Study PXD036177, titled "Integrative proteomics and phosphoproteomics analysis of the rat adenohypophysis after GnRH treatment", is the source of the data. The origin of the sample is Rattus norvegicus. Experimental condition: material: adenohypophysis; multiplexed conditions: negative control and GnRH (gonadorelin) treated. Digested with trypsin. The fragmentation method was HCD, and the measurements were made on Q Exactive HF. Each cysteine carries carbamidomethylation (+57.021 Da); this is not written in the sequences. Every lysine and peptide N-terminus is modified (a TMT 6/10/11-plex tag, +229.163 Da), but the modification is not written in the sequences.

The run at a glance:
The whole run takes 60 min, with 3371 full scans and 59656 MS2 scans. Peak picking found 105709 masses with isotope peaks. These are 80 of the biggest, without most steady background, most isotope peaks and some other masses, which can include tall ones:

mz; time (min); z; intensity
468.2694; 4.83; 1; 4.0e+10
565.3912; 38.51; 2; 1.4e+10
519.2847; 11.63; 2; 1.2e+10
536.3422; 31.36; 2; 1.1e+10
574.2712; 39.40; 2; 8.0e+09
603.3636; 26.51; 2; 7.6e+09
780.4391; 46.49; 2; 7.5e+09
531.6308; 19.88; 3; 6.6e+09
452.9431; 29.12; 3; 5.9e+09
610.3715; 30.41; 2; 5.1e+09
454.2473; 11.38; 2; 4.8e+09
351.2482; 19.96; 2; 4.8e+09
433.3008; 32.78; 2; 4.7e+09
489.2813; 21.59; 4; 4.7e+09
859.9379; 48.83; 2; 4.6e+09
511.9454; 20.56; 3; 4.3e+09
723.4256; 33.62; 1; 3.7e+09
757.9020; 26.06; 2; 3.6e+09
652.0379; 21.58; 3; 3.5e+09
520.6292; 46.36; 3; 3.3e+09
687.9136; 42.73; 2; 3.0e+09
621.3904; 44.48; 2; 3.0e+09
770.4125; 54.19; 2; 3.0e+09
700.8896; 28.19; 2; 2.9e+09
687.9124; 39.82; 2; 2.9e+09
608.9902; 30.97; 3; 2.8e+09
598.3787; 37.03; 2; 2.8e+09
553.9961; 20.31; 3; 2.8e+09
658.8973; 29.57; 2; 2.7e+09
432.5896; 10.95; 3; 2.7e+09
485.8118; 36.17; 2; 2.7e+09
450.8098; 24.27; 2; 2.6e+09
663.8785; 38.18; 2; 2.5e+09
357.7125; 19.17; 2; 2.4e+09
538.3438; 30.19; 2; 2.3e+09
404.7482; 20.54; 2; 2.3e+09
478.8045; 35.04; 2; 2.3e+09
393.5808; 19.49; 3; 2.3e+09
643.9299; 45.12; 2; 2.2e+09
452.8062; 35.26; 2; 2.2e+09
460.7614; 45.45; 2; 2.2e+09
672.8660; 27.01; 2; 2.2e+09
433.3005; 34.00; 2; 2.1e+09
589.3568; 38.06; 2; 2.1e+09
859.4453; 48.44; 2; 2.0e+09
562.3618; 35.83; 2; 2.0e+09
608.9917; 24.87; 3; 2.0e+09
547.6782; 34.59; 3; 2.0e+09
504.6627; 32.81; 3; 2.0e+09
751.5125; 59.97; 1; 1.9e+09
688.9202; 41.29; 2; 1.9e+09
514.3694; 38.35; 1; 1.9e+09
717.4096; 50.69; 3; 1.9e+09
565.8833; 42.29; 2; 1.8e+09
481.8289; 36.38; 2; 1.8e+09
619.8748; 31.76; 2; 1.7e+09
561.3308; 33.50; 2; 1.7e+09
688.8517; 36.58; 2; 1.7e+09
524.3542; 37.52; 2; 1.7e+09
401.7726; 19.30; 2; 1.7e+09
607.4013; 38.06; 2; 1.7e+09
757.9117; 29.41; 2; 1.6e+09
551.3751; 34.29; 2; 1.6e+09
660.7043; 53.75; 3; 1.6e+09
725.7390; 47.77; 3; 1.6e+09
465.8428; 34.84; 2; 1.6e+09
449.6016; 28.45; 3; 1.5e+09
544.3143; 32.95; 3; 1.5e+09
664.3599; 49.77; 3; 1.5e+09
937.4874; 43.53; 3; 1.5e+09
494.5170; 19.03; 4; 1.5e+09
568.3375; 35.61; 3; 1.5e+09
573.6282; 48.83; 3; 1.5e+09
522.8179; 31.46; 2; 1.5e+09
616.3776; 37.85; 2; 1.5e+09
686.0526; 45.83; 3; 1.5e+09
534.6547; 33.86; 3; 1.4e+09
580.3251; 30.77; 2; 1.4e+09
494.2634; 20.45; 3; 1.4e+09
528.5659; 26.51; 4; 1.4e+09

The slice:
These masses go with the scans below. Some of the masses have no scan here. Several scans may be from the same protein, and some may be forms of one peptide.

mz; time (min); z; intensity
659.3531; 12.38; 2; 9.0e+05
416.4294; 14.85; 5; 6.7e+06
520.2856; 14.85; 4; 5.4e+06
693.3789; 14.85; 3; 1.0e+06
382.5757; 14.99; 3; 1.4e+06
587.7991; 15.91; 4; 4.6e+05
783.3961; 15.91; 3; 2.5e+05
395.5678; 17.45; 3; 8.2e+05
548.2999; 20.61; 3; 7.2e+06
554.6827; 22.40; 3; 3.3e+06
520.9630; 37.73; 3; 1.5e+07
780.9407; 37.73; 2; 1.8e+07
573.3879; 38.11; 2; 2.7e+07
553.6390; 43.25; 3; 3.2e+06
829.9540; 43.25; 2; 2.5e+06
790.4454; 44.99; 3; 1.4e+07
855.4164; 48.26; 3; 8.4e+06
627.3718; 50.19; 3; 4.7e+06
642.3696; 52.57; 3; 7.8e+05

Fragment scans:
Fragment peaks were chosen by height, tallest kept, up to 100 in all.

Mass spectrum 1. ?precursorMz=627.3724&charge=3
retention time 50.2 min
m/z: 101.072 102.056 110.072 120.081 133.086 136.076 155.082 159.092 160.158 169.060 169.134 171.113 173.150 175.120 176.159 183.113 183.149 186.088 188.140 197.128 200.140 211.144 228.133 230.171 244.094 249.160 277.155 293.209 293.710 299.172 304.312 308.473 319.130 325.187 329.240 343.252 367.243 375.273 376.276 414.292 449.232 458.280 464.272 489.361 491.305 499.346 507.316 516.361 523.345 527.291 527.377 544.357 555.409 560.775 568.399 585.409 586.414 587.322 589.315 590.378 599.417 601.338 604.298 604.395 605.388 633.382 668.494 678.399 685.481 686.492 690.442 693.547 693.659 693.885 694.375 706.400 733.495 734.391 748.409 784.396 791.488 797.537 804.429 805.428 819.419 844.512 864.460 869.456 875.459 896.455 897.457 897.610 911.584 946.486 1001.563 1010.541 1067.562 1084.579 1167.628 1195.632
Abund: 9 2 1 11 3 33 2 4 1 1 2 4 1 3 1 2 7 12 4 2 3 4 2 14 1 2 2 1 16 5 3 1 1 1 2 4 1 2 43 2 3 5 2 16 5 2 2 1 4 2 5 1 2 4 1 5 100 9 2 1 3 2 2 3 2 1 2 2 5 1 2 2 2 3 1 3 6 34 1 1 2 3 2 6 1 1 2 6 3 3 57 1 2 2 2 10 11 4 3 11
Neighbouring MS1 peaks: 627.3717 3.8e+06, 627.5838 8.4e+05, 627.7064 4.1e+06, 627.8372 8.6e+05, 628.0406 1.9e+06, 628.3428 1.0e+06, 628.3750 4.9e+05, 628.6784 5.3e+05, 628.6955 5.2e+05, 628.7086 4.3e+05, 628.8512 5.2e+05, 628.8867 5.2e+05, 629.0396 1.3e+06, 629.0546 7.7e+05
Proposed peptide: LDEFYIGQVPLK
Certainty: 99%
Fragment assignments:
  101.072 Q immonium
  102.056 E immonium
  120.081 F immonium
  136.076 Y immonium
  169.134 VP-CO internal
  171.113 IG internal
  183.149 PL-CO internal
  186.088 GQ internal
  197.128 VP internal
  200.140 QV-CO internal
  211.144 PL internal
  228.133 QV internal
  230.171 cleaved tag
  249.160 YI-CO internal
  277.155 YI internal
  293.710 y3++
  299.172 IGQ internal
  325.187 QVP internal
  343.252 b1
  376.276 y1
  458.280 b2
  489.361 y2
  568.399 y3-H2O
  586.414 y3
  587.322 b3
  685.481 y4
  706.400 a4
  734.391 b4
  869.456 a5
  897.457 b5
  1010.541 b6
  1067.562 b7
  1167.628 a8
  1195.632 b8

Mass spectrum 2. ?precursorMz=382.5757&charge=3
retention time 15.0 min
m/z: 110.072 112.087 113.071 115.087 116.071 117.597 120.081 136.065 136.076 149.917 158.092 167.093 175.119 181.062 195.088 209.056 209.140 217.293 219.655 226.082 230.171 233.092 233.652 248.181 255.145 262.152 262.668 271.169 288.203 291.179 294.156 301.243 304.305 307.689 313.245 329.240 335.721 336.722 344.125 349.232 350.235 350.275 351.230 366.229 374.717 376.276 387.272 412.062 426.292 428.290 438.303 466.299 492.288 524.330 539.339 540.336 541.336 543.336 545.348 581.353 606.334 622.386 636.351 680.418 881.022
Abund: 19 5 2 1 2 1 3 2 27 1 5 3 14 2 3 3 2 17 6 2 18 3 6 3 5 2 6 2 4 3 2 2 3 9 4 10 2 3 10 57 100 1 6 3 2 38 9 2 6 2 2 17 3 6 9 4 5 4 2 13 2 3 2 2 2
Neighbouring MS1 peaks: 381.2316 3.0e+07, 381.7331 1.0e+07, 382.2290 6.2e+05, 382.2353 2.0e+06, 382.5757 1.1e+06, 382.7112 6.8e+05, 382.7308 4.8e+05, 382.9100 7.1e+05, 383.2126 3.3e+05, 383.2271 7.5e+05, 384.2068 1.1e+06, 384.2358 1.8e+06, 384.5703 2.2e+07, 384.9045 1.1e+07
Proposed peptide: VHVGHVIR
Certainty: 99%
Fragment assignments:
  110.072 H immonium
  112.087 R-NH3 immonium
  158.092 y1-NH3
  175.119 y1
  230.171 cleaved tag
  233.652 b2++
  262.668 y4++
  288.203 y2
  291.179 y5++
  294.156 HVG internal
  301.243 a1
  329.240 b1
  387.272 y3
  438.303 a2
  466.299 b2
  524.330 y4
  581.353 y5
  622.386 b4
  680.418 y6

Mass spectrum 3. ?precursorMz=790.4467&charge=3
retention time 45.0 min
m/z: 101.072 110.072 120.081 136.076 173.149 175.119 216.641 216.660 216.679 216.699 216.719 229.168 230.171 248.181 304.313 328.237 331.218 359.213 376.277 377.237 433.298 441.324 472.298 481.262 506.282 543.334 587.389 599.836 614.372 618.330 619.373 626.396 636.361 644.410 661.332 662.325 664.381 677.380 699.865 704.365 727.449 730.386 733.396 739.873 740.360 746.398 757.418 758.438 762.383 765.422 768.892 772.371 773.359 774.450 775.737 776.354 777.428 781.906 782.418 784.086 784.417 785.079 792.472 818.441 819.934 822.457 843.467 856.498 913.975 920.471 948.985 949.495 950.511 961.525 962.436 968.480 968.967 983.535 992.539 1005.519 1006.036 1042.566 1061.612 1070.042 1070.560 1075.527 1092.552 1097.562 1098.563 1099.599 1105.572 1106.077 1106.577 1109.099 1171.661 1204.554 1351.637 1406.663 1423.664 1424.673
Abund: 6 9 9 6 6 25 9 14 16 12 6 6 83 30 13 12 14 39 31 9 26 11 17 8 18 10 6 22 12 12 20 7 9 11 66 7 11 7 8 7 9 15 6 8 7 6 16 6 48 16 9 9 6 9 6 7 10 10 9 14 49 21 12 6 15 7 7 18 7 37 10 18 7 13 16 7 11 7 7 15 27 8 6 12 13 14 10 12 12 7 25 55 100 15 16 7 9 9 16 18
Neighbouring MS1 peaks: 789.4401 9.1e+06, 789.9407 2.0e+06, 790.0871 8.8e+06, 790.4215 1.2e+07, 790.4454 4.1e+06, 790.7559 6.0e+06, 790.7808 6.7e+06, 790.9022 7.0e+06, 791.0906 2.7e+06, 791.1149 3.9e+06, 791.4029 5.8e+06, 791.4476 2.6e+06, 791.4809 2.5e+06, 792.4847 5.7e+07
Proposed peptide: EIAALEGERPLPVEMEK
Certainty: 99%
Fragment assignments:
  230.171 cleaved tag
  331.218 a1
  359.213 b1
  376.277 y1
  472.298 b2
  481.262 y6++
  543.334 b3
  599.836 b9++
  614.372 b4
  636.361 y3
  664.381 y9++
  727.449 b5
  757.418 y11++
  856.498 b6
  961.525 y6
  1042.566 b8
  1171.661 y8
Likely interfering peptide: FEIWDTAGQER (2+, m/z 790.90): y1 175.119, b2 506.282, y6 661.332, y7 776.354, b5 920.471, y8 962.436, b7 1092.552, y10 1204.554

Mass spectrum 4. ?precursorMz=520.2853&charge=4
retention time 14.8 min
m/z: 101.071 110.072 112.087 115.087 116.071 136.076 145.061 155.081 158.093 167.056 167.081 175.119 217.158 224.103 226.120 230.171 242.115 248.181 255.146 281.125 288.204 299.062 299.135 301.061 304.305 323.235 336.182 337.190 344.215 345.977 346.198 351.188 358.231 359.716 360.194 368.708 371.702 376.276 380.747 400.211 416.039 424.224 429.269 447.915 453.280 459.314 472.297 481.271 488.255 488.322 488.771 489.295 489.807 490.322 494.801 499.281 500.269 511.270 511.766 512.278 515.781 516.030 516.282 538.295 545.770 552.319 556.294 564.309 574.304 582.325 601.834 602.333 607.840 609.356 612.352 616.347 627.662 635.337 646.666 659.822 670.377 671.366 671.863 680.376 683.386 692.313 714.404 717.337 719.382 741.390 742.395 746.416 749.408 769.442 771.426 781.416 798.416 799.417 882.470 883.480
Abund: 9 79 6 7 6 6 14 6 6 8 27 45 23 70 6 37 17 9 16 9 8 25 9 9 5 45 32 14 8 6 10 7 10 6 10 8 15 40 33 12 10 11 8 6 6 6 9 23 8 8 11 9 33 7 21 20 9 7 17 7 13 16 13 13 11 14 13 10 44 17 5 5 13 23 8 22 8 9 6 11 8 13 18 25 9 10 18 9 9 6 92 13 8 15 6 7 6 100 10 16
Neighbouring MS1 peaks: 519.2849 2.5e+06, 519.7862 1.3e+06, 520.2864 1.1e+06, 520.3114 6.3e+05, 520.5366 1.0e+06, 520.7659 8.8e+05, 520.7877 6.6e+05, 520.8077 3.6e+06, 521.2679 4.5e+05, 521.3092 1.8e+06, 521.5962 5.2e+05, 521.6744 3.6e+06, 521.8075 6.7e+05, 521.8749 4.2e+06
Proposed peptide: NHTHQQDIDDLKR
Certainty: 50%
Not ruled out: NHTHQQDLDDLKR - 50%
Leucine and isoleucine cannot be told apart here.
Fragment assignments for the leading candidate:
  101.071 Q immonium
  110.072 H immonium
  112.087 R-NH3 immonium
  158.093 y1-NH3
  175.119 y1
  230.171 cleaved tag
  323.235 y3++
  344.215 b1
  351.188 b4-H2O++
  360.194 b4++
  380.747 y4++
  424.224 b5++
  453.280 a2
  481.271 b2
  488.255 b6++
  494.801 y6++
  515.781 parent-H2O++++
  516.030 parent-NH3++++
  516.282 parent-NH3++++ 13C
  545.770 b7++
  552.319 y7++
  564.309 b3-H2O
  582.325 b3
  607.840 y8-NH3++
  616.347 y8++
  635.337 b12+++
  659.822 b9++
  671.366 y9-H2O++
  671.863 y9-NH3++
  680.376 y9++
  717.337 b10++
  719.382 b4
Likely interfering peptide: QAPSGVPR (2+, m/z 520.81): b2 429.269, y6 612.352, b5 670.377, y7 683.386, b6 769.442

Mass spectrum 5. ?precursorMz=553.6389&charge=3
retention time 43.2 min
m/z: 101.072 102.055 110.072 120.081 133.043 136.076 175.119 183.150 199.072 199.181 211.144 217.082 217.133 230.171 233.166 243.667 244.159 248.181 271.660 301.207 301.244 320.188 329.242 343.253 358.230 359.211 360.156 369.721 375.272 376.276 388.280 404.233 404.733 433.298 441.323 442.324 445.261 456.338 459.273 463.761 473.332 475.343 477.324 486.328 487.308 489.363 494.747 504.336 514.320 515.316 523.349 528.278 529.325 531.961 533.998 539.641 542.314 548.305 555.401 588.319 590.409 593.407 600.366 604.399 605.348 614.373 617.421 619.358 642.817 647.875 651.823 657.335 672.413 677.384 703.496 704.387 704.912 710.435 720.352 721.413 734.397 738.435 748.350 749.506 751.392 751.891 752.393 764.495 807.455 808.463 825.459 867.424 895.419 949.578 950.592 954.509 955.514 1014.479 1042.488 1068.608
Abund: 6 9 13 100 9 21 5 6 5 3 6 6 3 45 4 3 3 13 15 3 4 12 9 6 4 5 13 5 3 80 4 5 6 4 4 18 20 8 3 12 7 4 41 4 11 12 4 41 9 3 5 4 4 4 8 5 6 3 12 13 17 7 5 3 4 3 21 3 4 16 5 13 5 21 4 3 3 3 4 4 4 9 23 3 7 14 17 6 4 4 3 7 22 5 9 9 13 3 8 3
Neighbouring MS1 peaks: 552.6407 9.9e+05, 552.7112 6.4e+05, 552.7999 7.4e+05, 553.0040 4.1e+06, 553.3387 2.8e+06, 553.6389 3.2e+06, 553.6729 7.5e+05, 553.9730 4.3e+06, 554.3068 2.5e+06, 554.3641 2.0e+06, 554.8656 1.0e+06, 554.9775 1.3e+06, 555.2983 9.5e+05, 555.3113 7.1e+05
Proposed peptide: QTECFFLQK
Certainty: 99%
Fragment assignments:
  101.072 Q immonium
  102.055 E immonium
  120.081 F immonium
  133.043 C(cam) immonium
  230.171 cleaved tag
  244.159 y2-NH3++
  358.230 b1
  376.276 y1
  459.273 b2
  486.328 y2-H2O
  487.308 y2-NH3
  504.336 y2
  588.319 b3
  617.421 y3
  720.352 a4
  748.350 b4
  764.495 y4
  867.424 a5
  895.419 b5
  1042.488 b6

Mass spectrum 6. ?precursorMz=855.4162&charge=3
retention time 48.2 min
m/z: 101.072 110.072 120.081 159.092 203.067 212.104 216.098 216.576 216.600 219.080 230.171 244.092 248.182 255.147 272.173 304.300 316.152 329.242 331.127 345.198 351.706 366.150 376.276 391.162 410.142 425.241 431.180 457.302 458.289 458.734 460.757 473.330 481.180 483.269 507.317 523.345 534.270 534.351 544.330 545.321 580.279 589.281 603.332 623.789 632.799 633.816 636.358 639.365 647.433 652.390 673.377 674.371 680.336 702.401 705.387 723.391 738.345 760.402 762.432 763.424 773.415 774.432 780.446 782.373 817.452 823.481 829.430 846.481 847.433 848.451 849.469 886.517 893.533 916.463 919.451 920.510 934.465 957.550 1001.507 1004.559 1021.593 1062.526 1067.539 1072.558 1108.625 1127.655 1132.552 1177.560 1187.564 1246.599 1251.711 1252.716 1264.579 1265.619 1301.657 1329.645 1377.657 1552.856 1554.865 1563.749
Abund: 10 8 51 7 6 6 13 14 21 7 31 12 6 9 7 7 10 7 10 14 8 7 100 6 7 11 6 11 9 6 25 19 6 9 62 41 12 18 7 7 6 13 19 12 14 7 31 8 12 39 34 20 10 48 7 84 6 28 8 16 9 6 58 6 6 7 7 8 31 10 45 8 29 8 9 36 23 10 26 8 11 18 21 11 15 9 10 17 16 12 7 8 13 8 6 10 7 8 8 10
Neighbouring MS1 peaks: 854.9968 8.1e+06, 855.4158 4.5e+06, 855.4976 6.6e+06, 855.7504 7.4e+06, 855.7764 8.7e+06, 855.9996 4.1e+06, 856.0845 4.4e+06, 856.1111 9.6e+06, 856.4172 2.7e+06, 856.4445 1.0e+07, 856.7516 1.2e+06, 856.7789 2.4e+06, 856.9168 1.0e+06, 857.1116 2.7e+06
Proposed peptide: VQSESSSQDSLDAFMSEMK
Certainty: 99%
Fragment assignments:
  101.072 Q immonium
  120.081 F immonium
  230.171 cleaved tag
  316.152 DSL internal
  329.242 b1
  331.127 SQD internal
  366.150 FMS internal
  376.276 y1
  431.180 DSLD internal
  457.302 b2
  507.317 y2
  544.330 b3
  636.358 y3
  673.377 b4
  705.387 y4-H2O
  723.391 y4
  760.402 b5
  829.430 b6-H2O
  847.433 b6
  916.463 b7-H2O
  934.465 b7
  1001.507 y6
  1062.526 b8
  1072.558 y7
  1177.560 b9
  1187.564 y8
  1246.599 b10-H2O
  1264.579 b10
  1377.657 b11
  1563.749 b13
Likely interfering peptide: ATSNVFAM[Oxidation]FDQSQIQEFK (3+, m/z 855.78): y2 523.345, b4 603.332, y3 652.390, b5 702.401, y4 780.446, b6 849.469, y5 893.533, b7 920.510, y6 1021.593, b8 1067.539, y7 1108.625, b10 1329.645

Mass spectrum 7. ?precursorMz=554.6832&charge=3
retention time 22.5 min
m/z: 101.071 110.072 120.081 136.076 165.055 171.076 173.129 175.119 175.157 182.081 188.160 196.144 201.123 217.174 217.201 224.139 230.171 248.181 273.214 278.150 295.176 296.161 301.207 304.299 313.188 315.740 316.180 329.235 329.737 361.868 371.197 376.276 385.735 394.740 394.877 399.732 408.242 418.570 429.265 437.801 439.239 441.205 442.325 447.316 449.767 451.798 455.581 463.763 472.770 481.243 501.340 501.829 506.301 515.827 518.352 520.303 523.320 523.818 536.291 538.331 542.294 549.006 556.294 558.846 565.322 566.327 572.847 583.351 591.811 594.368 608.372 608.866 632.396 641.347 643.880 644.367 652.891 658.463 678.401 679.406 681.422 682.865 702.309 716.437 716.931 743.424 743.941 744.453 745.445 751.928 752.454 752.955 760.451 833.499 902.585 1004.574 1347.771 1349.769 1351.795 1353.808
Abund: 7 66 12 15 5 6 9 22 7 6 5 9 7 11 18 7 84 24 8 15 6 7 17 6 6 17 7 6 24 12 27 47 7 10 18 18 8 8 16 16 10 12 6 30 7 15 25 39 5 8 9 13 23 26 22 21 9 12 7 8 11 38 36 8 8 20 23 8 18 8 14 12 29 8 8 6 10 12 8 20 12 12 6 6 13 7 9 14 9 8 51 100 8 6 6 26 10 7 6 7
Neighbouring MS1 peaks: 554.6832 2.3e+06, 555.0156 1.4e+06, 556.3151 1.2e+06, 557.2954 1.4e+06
Proposed peptide: AKPFQNAAK
Certainty: 99%
Fragment assignments:
  101.071 Q immonium
  120.081 F immonium
  230.171 cleaved tag
  273.214 a1
  301.207 b1
  329.737 b2++
  376.276 y1
  447.316 y2
  451.798 b4++
  515.827 b5++
  518.352 y3
  549.006 parent-NH3+++
  572.847 b6++
  608.372 b7++
  632.396 y4
  643.880 b8++
  658.463 b2
  681.422 y8++
  743.424 y5-NH3
  760.451 y5
  902.585 b4
  1004.574 y7

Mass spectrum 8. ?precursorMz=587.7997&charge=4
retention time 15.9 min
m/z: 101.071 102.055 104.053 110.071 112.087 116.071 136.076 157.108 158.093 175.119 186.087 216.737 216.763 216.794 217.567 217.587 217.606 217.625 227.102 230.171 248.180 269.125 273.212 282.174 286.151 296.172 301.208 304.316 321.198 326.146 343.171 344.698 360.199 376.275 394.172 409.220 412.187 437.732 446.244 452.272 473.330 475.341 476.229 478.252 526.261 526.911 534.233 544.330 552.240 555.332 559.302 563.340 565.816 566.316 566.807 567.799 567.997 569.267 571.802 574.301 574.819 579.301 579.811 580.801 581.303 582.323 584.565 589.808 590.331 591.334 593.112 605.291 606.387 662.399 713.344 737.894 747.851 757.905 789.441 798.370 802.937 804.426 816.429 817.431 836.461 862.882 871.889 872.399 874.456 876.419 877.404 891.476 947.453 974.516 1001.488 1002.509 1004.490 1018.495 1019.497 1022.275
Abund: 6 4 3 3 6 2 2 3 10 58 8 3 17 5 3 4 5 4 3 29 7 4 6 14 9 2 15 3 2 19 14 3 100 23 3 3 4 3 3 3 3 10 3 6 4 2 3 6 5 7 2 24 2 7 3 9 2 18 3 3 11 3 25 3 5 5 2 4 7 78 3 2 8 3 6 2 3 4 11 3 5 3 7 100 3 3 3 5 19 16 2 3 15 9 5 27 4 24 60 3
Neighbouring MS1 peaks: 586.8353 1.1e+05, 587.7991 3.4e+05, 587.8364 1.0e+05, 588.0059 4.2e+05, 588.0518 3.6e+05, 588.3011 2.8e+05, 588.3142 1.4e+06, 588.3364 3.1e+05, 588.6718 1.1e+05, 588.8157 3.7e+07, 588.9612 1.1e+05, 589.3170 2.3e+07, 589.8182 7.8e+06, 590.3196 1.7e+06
Proposed peptide: HRPTDHSYSDSTEMVK
Certainty: 90%
Fragment assignments:
  102.055 E immonium
  104.053 M immonium
  110.071 H immonium
  112.087 R-NH3 immonium
  136.076 Y immonium
  230.171 cleaved tag
  376.275 y1
  475.341 y2
  478.252 b6-H2O++
  606.387 y3
  713.344 b10++
  747.851 b11-H2O++
  798.370 b12-H2O++
  836.461 b5
  862.882 b13-H2O++
  871.889 b13++

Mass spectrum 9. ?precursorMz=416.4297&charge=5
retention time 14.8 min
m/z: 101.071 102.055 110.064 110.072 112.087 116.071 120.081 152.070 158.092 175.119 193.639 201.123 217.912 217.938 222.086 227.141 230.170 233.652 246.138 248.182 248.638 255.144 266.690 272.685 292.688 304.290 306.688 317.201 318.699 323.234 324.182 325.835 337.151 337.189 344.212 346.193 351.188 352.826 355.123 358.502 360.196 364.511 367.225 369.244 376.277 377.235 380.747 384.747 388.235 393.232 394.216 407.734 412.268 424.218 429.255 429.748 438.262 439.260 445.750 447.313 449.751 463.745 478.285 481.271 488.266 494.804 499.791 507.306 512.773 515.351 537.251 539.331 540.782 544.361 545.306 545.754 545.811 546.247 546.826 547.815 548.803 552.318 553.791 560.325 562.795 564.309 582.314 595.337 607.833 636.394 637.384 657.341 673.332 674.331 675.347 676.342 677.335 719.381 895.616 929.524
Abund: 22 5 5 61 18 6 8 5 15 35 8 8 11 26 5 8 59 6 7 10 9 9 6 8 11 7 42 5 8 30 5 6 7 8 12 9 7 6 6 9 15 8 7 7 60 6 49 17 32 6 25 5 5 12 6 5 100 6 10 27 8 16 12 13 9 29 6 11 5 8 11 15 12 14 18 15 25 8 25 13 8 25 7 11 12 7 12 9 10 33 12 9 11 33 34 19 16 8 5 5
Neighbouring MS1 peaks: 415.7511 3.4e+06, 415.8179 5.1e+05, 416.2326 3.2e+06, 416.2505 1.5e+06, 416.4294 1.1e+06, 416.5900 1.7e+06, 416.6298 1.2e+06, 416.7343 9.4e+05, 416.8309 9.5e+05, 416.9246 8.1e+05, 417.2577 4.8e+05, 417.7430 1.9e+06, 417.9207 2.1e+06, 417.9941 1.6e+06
Proposed peptide: NHTHQQDIDDLKR
Certainty: 50%
Not ruled out: NHTHQQDLDDLKR - 50%
Leucine and isoleucine cannot be told apart here.
Fragment assignments for the leading candidate:
  101.071 Q immonium
  110.072 H immonium
  112.087 R-NH3 immonium
  158.092 y1-NH3
  175.119 y1
  230.170 cleaved tag
  266.690 y2++
  323.234 y3++
  325.835 b6+++
  344.212 b1
  351.188 b4-H2O++
  360.196 b4++
  380.747 y4++
  424.218 b5++
  429.255 y5-H2O++
  429.748 y5-NH3++
  438.262 y5++
  481.271 b2
  494.804 y6++
  515.351 y2-NH3
  537.251 b7-NH3++
  545.754 b7++
  552.318 y7++
  564.309 b3-H2O
  582.314 b3
  607.833 y8-NH3++
  719.381 b4

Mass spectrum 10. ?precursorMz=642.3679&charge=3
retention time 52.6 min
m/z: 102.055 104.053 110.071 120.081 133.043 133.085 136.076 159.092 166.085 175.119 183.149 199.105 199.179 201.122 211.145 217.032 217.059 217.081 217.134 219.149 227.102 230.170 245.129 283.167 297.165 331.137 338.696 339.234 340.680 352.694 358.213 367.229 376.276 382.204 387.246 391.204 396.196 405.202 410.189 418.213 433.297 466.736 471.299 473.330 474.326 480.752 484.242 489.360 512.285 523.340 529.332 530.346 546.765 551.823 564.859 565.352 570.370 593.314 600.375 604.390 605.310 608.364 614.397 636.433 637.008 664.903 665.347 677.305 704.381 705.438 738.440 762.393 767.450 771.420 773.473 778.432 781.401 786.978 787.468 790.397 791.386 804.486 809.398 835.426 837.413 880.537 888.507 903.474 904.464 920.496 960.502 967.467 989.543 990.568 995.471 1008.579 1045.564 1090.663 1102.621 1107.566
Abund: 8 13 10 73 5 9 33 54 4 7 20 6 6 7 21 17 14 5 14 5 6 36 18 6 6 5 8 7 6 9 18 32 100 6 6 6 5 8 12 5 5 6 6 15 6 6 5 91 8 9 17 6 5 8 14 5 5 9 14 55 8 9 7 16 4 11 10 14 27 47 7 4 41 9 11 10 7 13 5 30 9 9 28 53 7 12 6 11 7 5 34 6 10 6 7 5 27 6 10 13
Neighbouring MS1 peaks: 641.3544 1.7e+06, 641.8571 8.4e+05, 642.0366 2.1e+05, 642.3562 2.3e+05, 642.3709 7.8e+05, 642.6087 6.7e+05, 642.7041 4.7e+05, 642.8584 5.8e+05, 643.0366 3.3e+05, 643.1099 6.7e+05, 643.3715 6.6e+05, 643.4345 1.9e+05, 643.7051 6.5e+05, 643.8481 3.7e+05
Proposed peptide: VM[Oxidation]EVMPLIYDLK
Certainty: 99%
Fragment assignments:
  102.055 E immonium
  104.053 M immonium
  136.076 Y immonium
  230.170 cleaved tag
  376.276 y1
  489.360 y2
  604.390 y3
  605.310 b3
  704.381 b4
  767.450 y4
  835.426 b5
  880.537 y5
  1045.564 b7
  1090.663 y7

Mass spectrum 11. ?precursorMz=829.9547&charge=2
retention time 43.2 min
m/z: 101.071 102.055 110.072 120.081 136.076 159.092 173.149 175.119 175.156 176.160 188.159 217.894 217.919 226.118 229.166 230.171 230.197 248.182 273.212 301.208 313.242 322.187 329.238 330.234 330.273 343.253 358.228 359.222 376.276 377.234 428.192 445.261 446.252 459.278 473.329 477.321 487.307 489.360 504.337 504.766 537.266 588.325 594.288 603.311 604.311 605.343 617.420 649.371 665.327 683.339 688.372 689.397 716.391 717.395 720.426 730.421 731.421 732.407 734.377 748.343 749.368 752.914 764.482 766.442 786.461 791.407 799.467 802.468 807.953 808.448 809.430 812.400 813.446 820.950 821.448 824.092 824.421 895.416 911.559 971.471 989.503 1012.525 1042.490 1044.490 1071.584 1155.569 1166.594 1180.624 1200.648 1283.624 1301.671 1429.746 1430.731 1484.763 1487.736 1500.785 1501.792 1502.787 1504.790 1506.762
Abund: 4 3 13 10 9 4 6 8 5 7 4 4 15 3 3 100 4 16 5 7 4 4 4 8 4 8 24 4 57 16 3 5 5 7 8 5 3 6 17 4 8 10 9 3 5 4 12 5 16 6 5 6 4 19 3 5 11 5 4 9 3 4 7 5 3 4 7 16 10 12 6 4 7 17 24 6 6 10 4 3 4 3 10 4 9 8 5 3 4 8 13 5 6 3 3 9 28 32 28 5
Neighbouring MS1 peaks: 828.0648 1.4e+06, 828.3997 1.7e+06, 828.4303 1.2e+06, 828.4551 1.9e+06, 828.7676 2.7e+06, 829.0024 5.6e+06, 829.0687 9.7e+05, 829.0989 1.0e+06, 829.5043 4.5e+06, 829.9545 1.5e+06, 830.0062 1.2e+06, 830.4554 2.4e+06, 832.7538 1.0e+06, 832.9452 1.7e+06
Same neutral mass as scan 5, at another charge and at about the same time. Shared peaks include that scan's b3, b4, b5, b6, y1, y2, y3 and y4.
Proposed peptide: QTECFFLQK
Certainty: 99%
Fragment assignments:
  101.071 Q immonium
  102.055 E immonium
  120.081 F immonium
  230.171 cleaved tag
  330.234 a1
  358.228 b1
  376.276 y1
  459.278 b2
  487.307 y2-NH3
  504.337 y2
  588.325 b3
  617.420 y3
  748.343 b4
  764.482 y4
  820.950 parent-H2O++
  821.448 parent-NH3++
  895.416 b5
  911.559 y5
  1042.490 b6
  1071.584 y6
  1155.569 b7
  1200.648 y7
  1283.624 b8
  1301.671 y8

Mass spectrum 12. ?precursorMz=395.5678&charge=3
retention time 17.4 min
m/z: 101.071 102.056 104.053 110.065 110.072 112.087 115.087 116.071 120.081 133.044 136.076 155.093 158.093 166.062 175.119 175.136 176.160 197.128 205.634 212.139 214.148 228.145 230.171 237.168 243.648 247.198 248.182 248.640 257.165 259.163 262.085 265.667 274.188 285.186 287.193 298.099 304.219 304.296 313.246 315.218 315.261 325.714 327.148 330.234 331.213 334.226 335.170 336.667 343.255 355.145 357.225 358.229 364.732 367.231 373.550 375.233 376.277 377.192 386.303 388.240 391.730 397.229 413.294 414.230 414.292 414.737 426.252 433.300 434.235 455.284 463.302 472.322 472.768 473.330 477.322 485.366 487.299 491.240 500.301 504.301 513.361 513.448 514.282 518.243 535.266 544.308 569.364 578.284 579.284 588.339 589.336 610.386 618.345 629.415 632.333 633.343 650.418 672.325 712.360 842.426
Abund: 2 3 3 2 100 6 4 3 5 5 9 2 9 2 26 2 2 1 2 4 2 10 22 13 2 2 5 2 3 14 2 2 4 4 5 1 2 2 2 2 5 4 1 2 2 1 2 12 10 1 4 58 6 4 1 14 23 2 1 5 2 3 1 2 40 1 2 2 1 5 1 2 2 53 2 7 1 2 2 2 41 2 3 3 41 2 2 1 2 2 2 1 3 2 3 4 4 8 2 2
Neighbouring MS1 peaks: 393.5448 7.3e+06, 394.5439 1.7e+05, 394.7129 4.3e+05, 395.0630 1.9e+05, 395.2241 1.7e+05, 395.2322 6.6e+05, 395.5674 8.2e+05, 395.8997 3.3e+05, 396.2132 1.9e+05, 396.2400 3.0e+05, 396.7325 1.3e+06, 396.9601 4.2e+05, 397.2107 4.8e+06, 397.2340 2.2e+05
Proposed peptide: IAVHCTVR
Certainty: 90%
Fragment assignments:
  110.072 H immonium
  112.087 R-NH3 immonium
  133.044 C(cam) immonium
  158.093 y1-NH3
  175.119 y1
  230.171 cleaved tag
  262.085 CT internal
  274.188 y2
  298.099 HC internal
  315.261 a1
  325.714 b4++
  336.667 y5++
  343.255 b1
  357.225 y3-H2O
  375.233 y3
  377.192 y6-H2O++
  414.292 b2
  485.366 a3
  513.361 b3
  518.243 y4-NH3
  535.266 y4
  650.418 b4
  672.325 y5
  842.426 y7

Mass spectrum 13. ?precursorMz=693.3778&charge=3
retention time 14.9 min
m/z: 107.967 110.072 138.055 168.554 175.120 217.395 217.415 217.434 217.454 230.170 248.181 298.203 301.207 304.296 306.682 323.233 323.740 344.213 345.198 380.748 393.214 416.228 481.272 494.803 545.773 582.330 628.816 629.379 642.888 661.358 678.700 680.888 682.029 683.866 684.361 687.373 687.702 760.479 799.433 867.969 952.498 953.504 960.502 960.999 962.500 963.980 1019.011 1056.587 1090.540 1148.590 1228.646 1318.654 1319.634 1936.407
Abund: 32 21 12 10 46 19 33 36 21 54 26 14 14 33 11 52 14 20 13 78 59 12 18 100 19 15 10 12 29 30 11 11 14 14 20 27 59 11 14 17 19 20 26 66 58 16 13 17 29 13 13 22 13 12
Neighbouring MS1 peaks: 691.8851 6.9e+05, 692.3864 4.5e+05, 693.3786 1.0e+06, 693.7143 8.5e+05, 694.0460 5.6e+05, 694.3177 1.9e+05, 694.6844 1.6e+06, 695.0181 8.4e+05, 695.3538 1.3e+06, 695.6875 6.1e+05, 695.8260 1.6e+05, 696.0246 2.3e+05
Proposed peptide: NHTHQQDIDDLKR
Certainty: 50%
Not ruled out: NHTHQQDLDDLKR - 50%
Leucine and isoleucine cannot be told apart here.
Fragment assignments for the leading candidate:
  110.072 H immonium
  175.120 y1
  230.170 cleaved tag
  323.233 y3++
  344.213 b1
  380.748 y4++
  481.272 b2
  494.803 y6++
  545.773 b7++
  582.330 b3
  687.373 parent-H2O+++
  687.702 parent-NH3+++
  760.479 y4
  799.433 y11++
  867.969 y12++
  952.498 b12++
  1090.540 b7
  1318.654 b9

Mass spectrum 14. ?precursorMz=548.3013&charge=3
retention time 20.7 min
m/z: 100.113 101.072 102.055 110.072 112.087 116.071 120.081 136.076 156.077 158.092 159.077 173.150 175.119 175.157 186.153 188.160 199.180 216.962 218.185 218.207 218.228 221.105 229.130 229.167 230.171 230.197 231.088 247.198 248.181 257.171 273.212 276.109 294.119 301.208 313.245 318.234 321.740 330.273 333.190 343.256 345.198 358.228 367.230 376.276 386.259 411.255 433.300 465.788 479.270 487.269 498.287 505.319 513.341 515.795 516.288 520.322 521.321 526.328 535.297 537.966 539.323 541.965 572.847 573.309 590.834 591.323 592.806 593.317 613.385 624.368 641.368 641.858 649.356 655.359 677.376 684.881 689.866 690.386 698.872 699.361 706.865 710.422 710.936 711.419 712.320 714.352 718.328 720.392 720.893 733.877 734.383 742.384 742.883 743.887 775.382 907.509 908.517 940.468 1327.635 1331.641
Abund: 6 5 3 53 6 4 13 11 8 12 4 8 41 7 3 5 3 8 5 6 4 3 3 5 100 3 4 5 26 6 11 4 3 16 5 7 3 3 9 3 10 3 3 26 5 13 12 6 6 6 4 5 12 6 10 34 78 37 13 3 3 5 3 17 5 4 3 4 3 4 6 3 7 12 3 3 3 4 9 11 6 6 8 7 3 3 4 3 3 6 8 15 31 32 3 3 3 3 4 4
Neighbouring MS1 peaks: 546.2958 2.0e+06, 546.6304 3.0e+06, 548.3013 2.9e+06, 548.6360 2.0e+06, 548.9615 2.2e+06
Proposed peptide: DLDKYSESAR via the M+1 peak
Certainty: 99%
Fragment assignments:
  102.055 E immonium
  112.087 R-NH3 immonium
  136.076 Y immonium
  158.092 y1-NH3
  175.119 y1
  229.130 y2-NH3
  230.171 cleaved tag
  333.190 y3
  345.198 b1
  465.788 b4++
  535.297 y7++
  541.965 parent-H2O+++
  573.309 b3
  590.834 b6++
  592.806 y8++
  649.356 y9++
  655.359 b7++
  689.866 b8-H2O++
  698.872 b8++
  712.320 y6
  734.383 b9++

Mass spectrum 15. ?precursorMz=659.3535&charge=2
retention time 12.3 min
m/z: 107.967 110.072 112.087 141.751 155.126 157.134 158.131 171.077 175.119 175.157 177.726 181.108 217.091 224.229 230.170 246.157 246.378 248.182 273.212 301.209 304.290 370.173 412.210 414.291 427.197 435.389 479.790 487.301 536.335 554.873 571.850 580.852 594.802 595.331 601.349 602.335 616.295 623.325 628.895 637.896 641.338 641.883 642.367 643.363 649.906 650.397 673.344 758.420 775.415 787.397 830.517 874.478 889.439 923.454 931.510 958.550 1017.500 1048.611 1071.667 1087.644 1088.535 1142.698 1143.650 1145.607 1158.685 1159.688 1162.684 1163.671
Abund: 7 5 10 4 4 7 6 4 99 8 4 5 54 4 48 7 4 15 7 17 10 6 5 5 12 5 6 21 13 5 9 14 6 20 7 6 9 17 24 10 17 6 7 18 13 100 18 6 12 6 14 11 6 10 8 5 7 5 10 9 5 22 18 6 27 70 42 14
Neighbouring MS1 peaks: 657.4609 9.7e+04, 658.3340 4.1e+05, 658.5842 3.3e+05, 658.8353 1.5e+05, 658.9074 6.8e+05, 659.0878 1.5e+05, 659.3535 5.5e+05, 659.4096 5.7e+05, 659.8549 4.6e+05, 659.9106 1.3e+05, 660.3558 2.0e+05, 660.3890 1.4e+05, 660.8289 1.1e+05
Proposed peptide: unidentified

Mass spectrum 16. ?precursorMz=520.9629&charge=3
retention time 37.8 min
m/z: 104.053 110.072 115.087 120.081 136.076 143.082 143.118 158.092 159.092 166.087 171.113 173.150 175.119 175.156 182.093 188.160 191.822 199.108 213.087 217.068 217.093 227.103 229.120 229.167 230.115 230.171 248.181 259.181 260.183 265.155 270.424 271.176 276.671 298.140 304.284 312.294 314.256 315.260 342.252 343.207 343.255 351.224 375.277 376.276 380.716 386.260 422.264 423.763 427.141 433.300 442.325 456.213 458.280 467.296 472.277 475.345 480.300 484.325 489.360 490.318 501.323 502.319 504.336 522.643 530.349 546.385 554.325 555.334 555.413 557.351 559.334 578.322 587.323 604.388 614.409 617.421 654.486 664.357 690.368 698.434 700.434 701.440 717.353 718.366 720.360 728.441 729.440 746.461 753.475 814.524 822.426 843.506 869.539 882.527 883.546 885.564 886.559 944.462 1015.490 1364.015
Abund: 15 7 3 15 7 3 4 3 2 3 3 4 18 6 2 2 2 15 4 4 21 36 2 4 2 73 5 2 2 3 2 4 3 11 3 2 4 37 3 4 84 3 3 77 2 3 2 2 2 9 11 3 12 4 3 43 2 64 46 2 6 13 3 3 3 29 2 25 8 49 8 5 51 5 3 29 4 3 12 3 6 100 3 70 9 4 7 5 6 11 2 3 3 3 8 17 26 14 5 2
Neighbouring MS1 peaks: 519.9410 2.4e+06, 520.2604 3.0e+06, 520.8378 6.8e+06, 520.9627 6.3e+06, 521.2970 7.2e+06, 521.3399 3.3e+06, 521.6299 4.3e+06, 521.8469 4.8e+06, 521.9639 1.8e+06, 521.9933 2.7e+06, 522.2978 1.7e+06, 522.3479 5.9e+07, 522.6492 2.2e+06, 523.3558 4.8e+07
Proposed peptide: IDEMPEAAVK
Certainty: 99%
Fragment assignments:
  104.053 M immonium
  230.171 cleaved tag
  298.140 PEA internal
  315.260 a1
  343.255 b1
  376.276 y1
  422.264 y6++
  458.280 b2
  475.345 y2
  546.385 y3
  559.334 a3
  587.323 b3
  617.421 y4
  690.368 a4
  718.366 b4
  728.441 y5-H2O
  729.440 y5-NH3
  746.461 y5
  843.506 y6
  944.462 b6
  1015.490 b7

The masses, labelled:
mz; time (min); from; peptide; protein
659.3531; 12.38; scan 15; not assigned; -
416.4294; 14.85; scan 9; NHTHQQDIDDLKR (I or L uncertain); Max
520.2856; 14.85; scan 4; NHTHQQDIDDLKR (I or L uncertain); Max
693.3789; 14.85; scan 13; NHTHQQDIDDLKR (I or L uncertain); Max
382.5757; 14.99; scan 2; VHVGHVIR; Slc4a1ap
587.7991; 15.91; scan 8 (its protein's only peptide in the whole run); HRPTDHSYSDSTEMVK; Chuk (rests on one peptide)
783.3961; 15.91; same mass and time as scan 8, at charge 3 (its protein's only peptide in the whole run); HRPTDHSYSDSTEMVK; Chuk (rests on one peptide)
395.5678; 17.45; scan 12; IAVHCTVR; Rpl11
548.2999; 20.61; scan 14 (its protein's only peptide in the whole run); DLDKYSESAR via the M+1 peak; Lpcat1 (rests on one peptide)
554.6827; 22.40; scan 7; AKPFQNAAK; Setd1a
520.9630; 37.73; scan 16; IDEMPEAAVK; Hdgf
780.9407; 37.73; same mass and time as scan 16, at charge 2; IDEMPEAAVK; Hdgf
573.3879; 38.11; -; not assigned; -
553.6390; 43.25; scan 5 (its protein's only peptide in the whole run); QTECFFLQK; Med28 (rests on one peptide)
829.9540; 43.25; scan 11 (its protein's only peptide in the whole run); QTECFFLQK; Med28 (rests on one peptide)
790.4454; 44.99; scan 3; EIAALEGERPLPVEMEK; Hdgf
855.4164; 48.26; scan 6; VQSESSSQDSLDAFMSEMK; Slc4a1ap
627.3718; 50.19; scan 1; LDEFYIGQVPLK; Setd1a
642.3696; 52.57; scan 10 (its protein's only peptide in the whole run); VM[Oxidation]EVMPLIYDLK; Pdpr (rests on one peptide)

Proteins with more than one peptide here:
- Scans 1 and 7: 2 peptides of [histone H3]-lysine(4) N-methyltransferase (Setd1a, A0A0G2K6T6). These scans cover residues 83-94 and 847-855 of its 1717 residues.
- Scans 2 and 6: 2 peptides of Solute carrier family 4 member 1 adaptor protein (Slc4a1ap, A0A8I6A1K0). These scans cover residues 203-210 and 472-490 of its 738 residues.
- Scans 3 and 16: 2 peptides of Hepatoma-derived growth factor (Hdgf, Q8VHK7). These scans cover residues 30-39 and 181-197 of its 237 residues.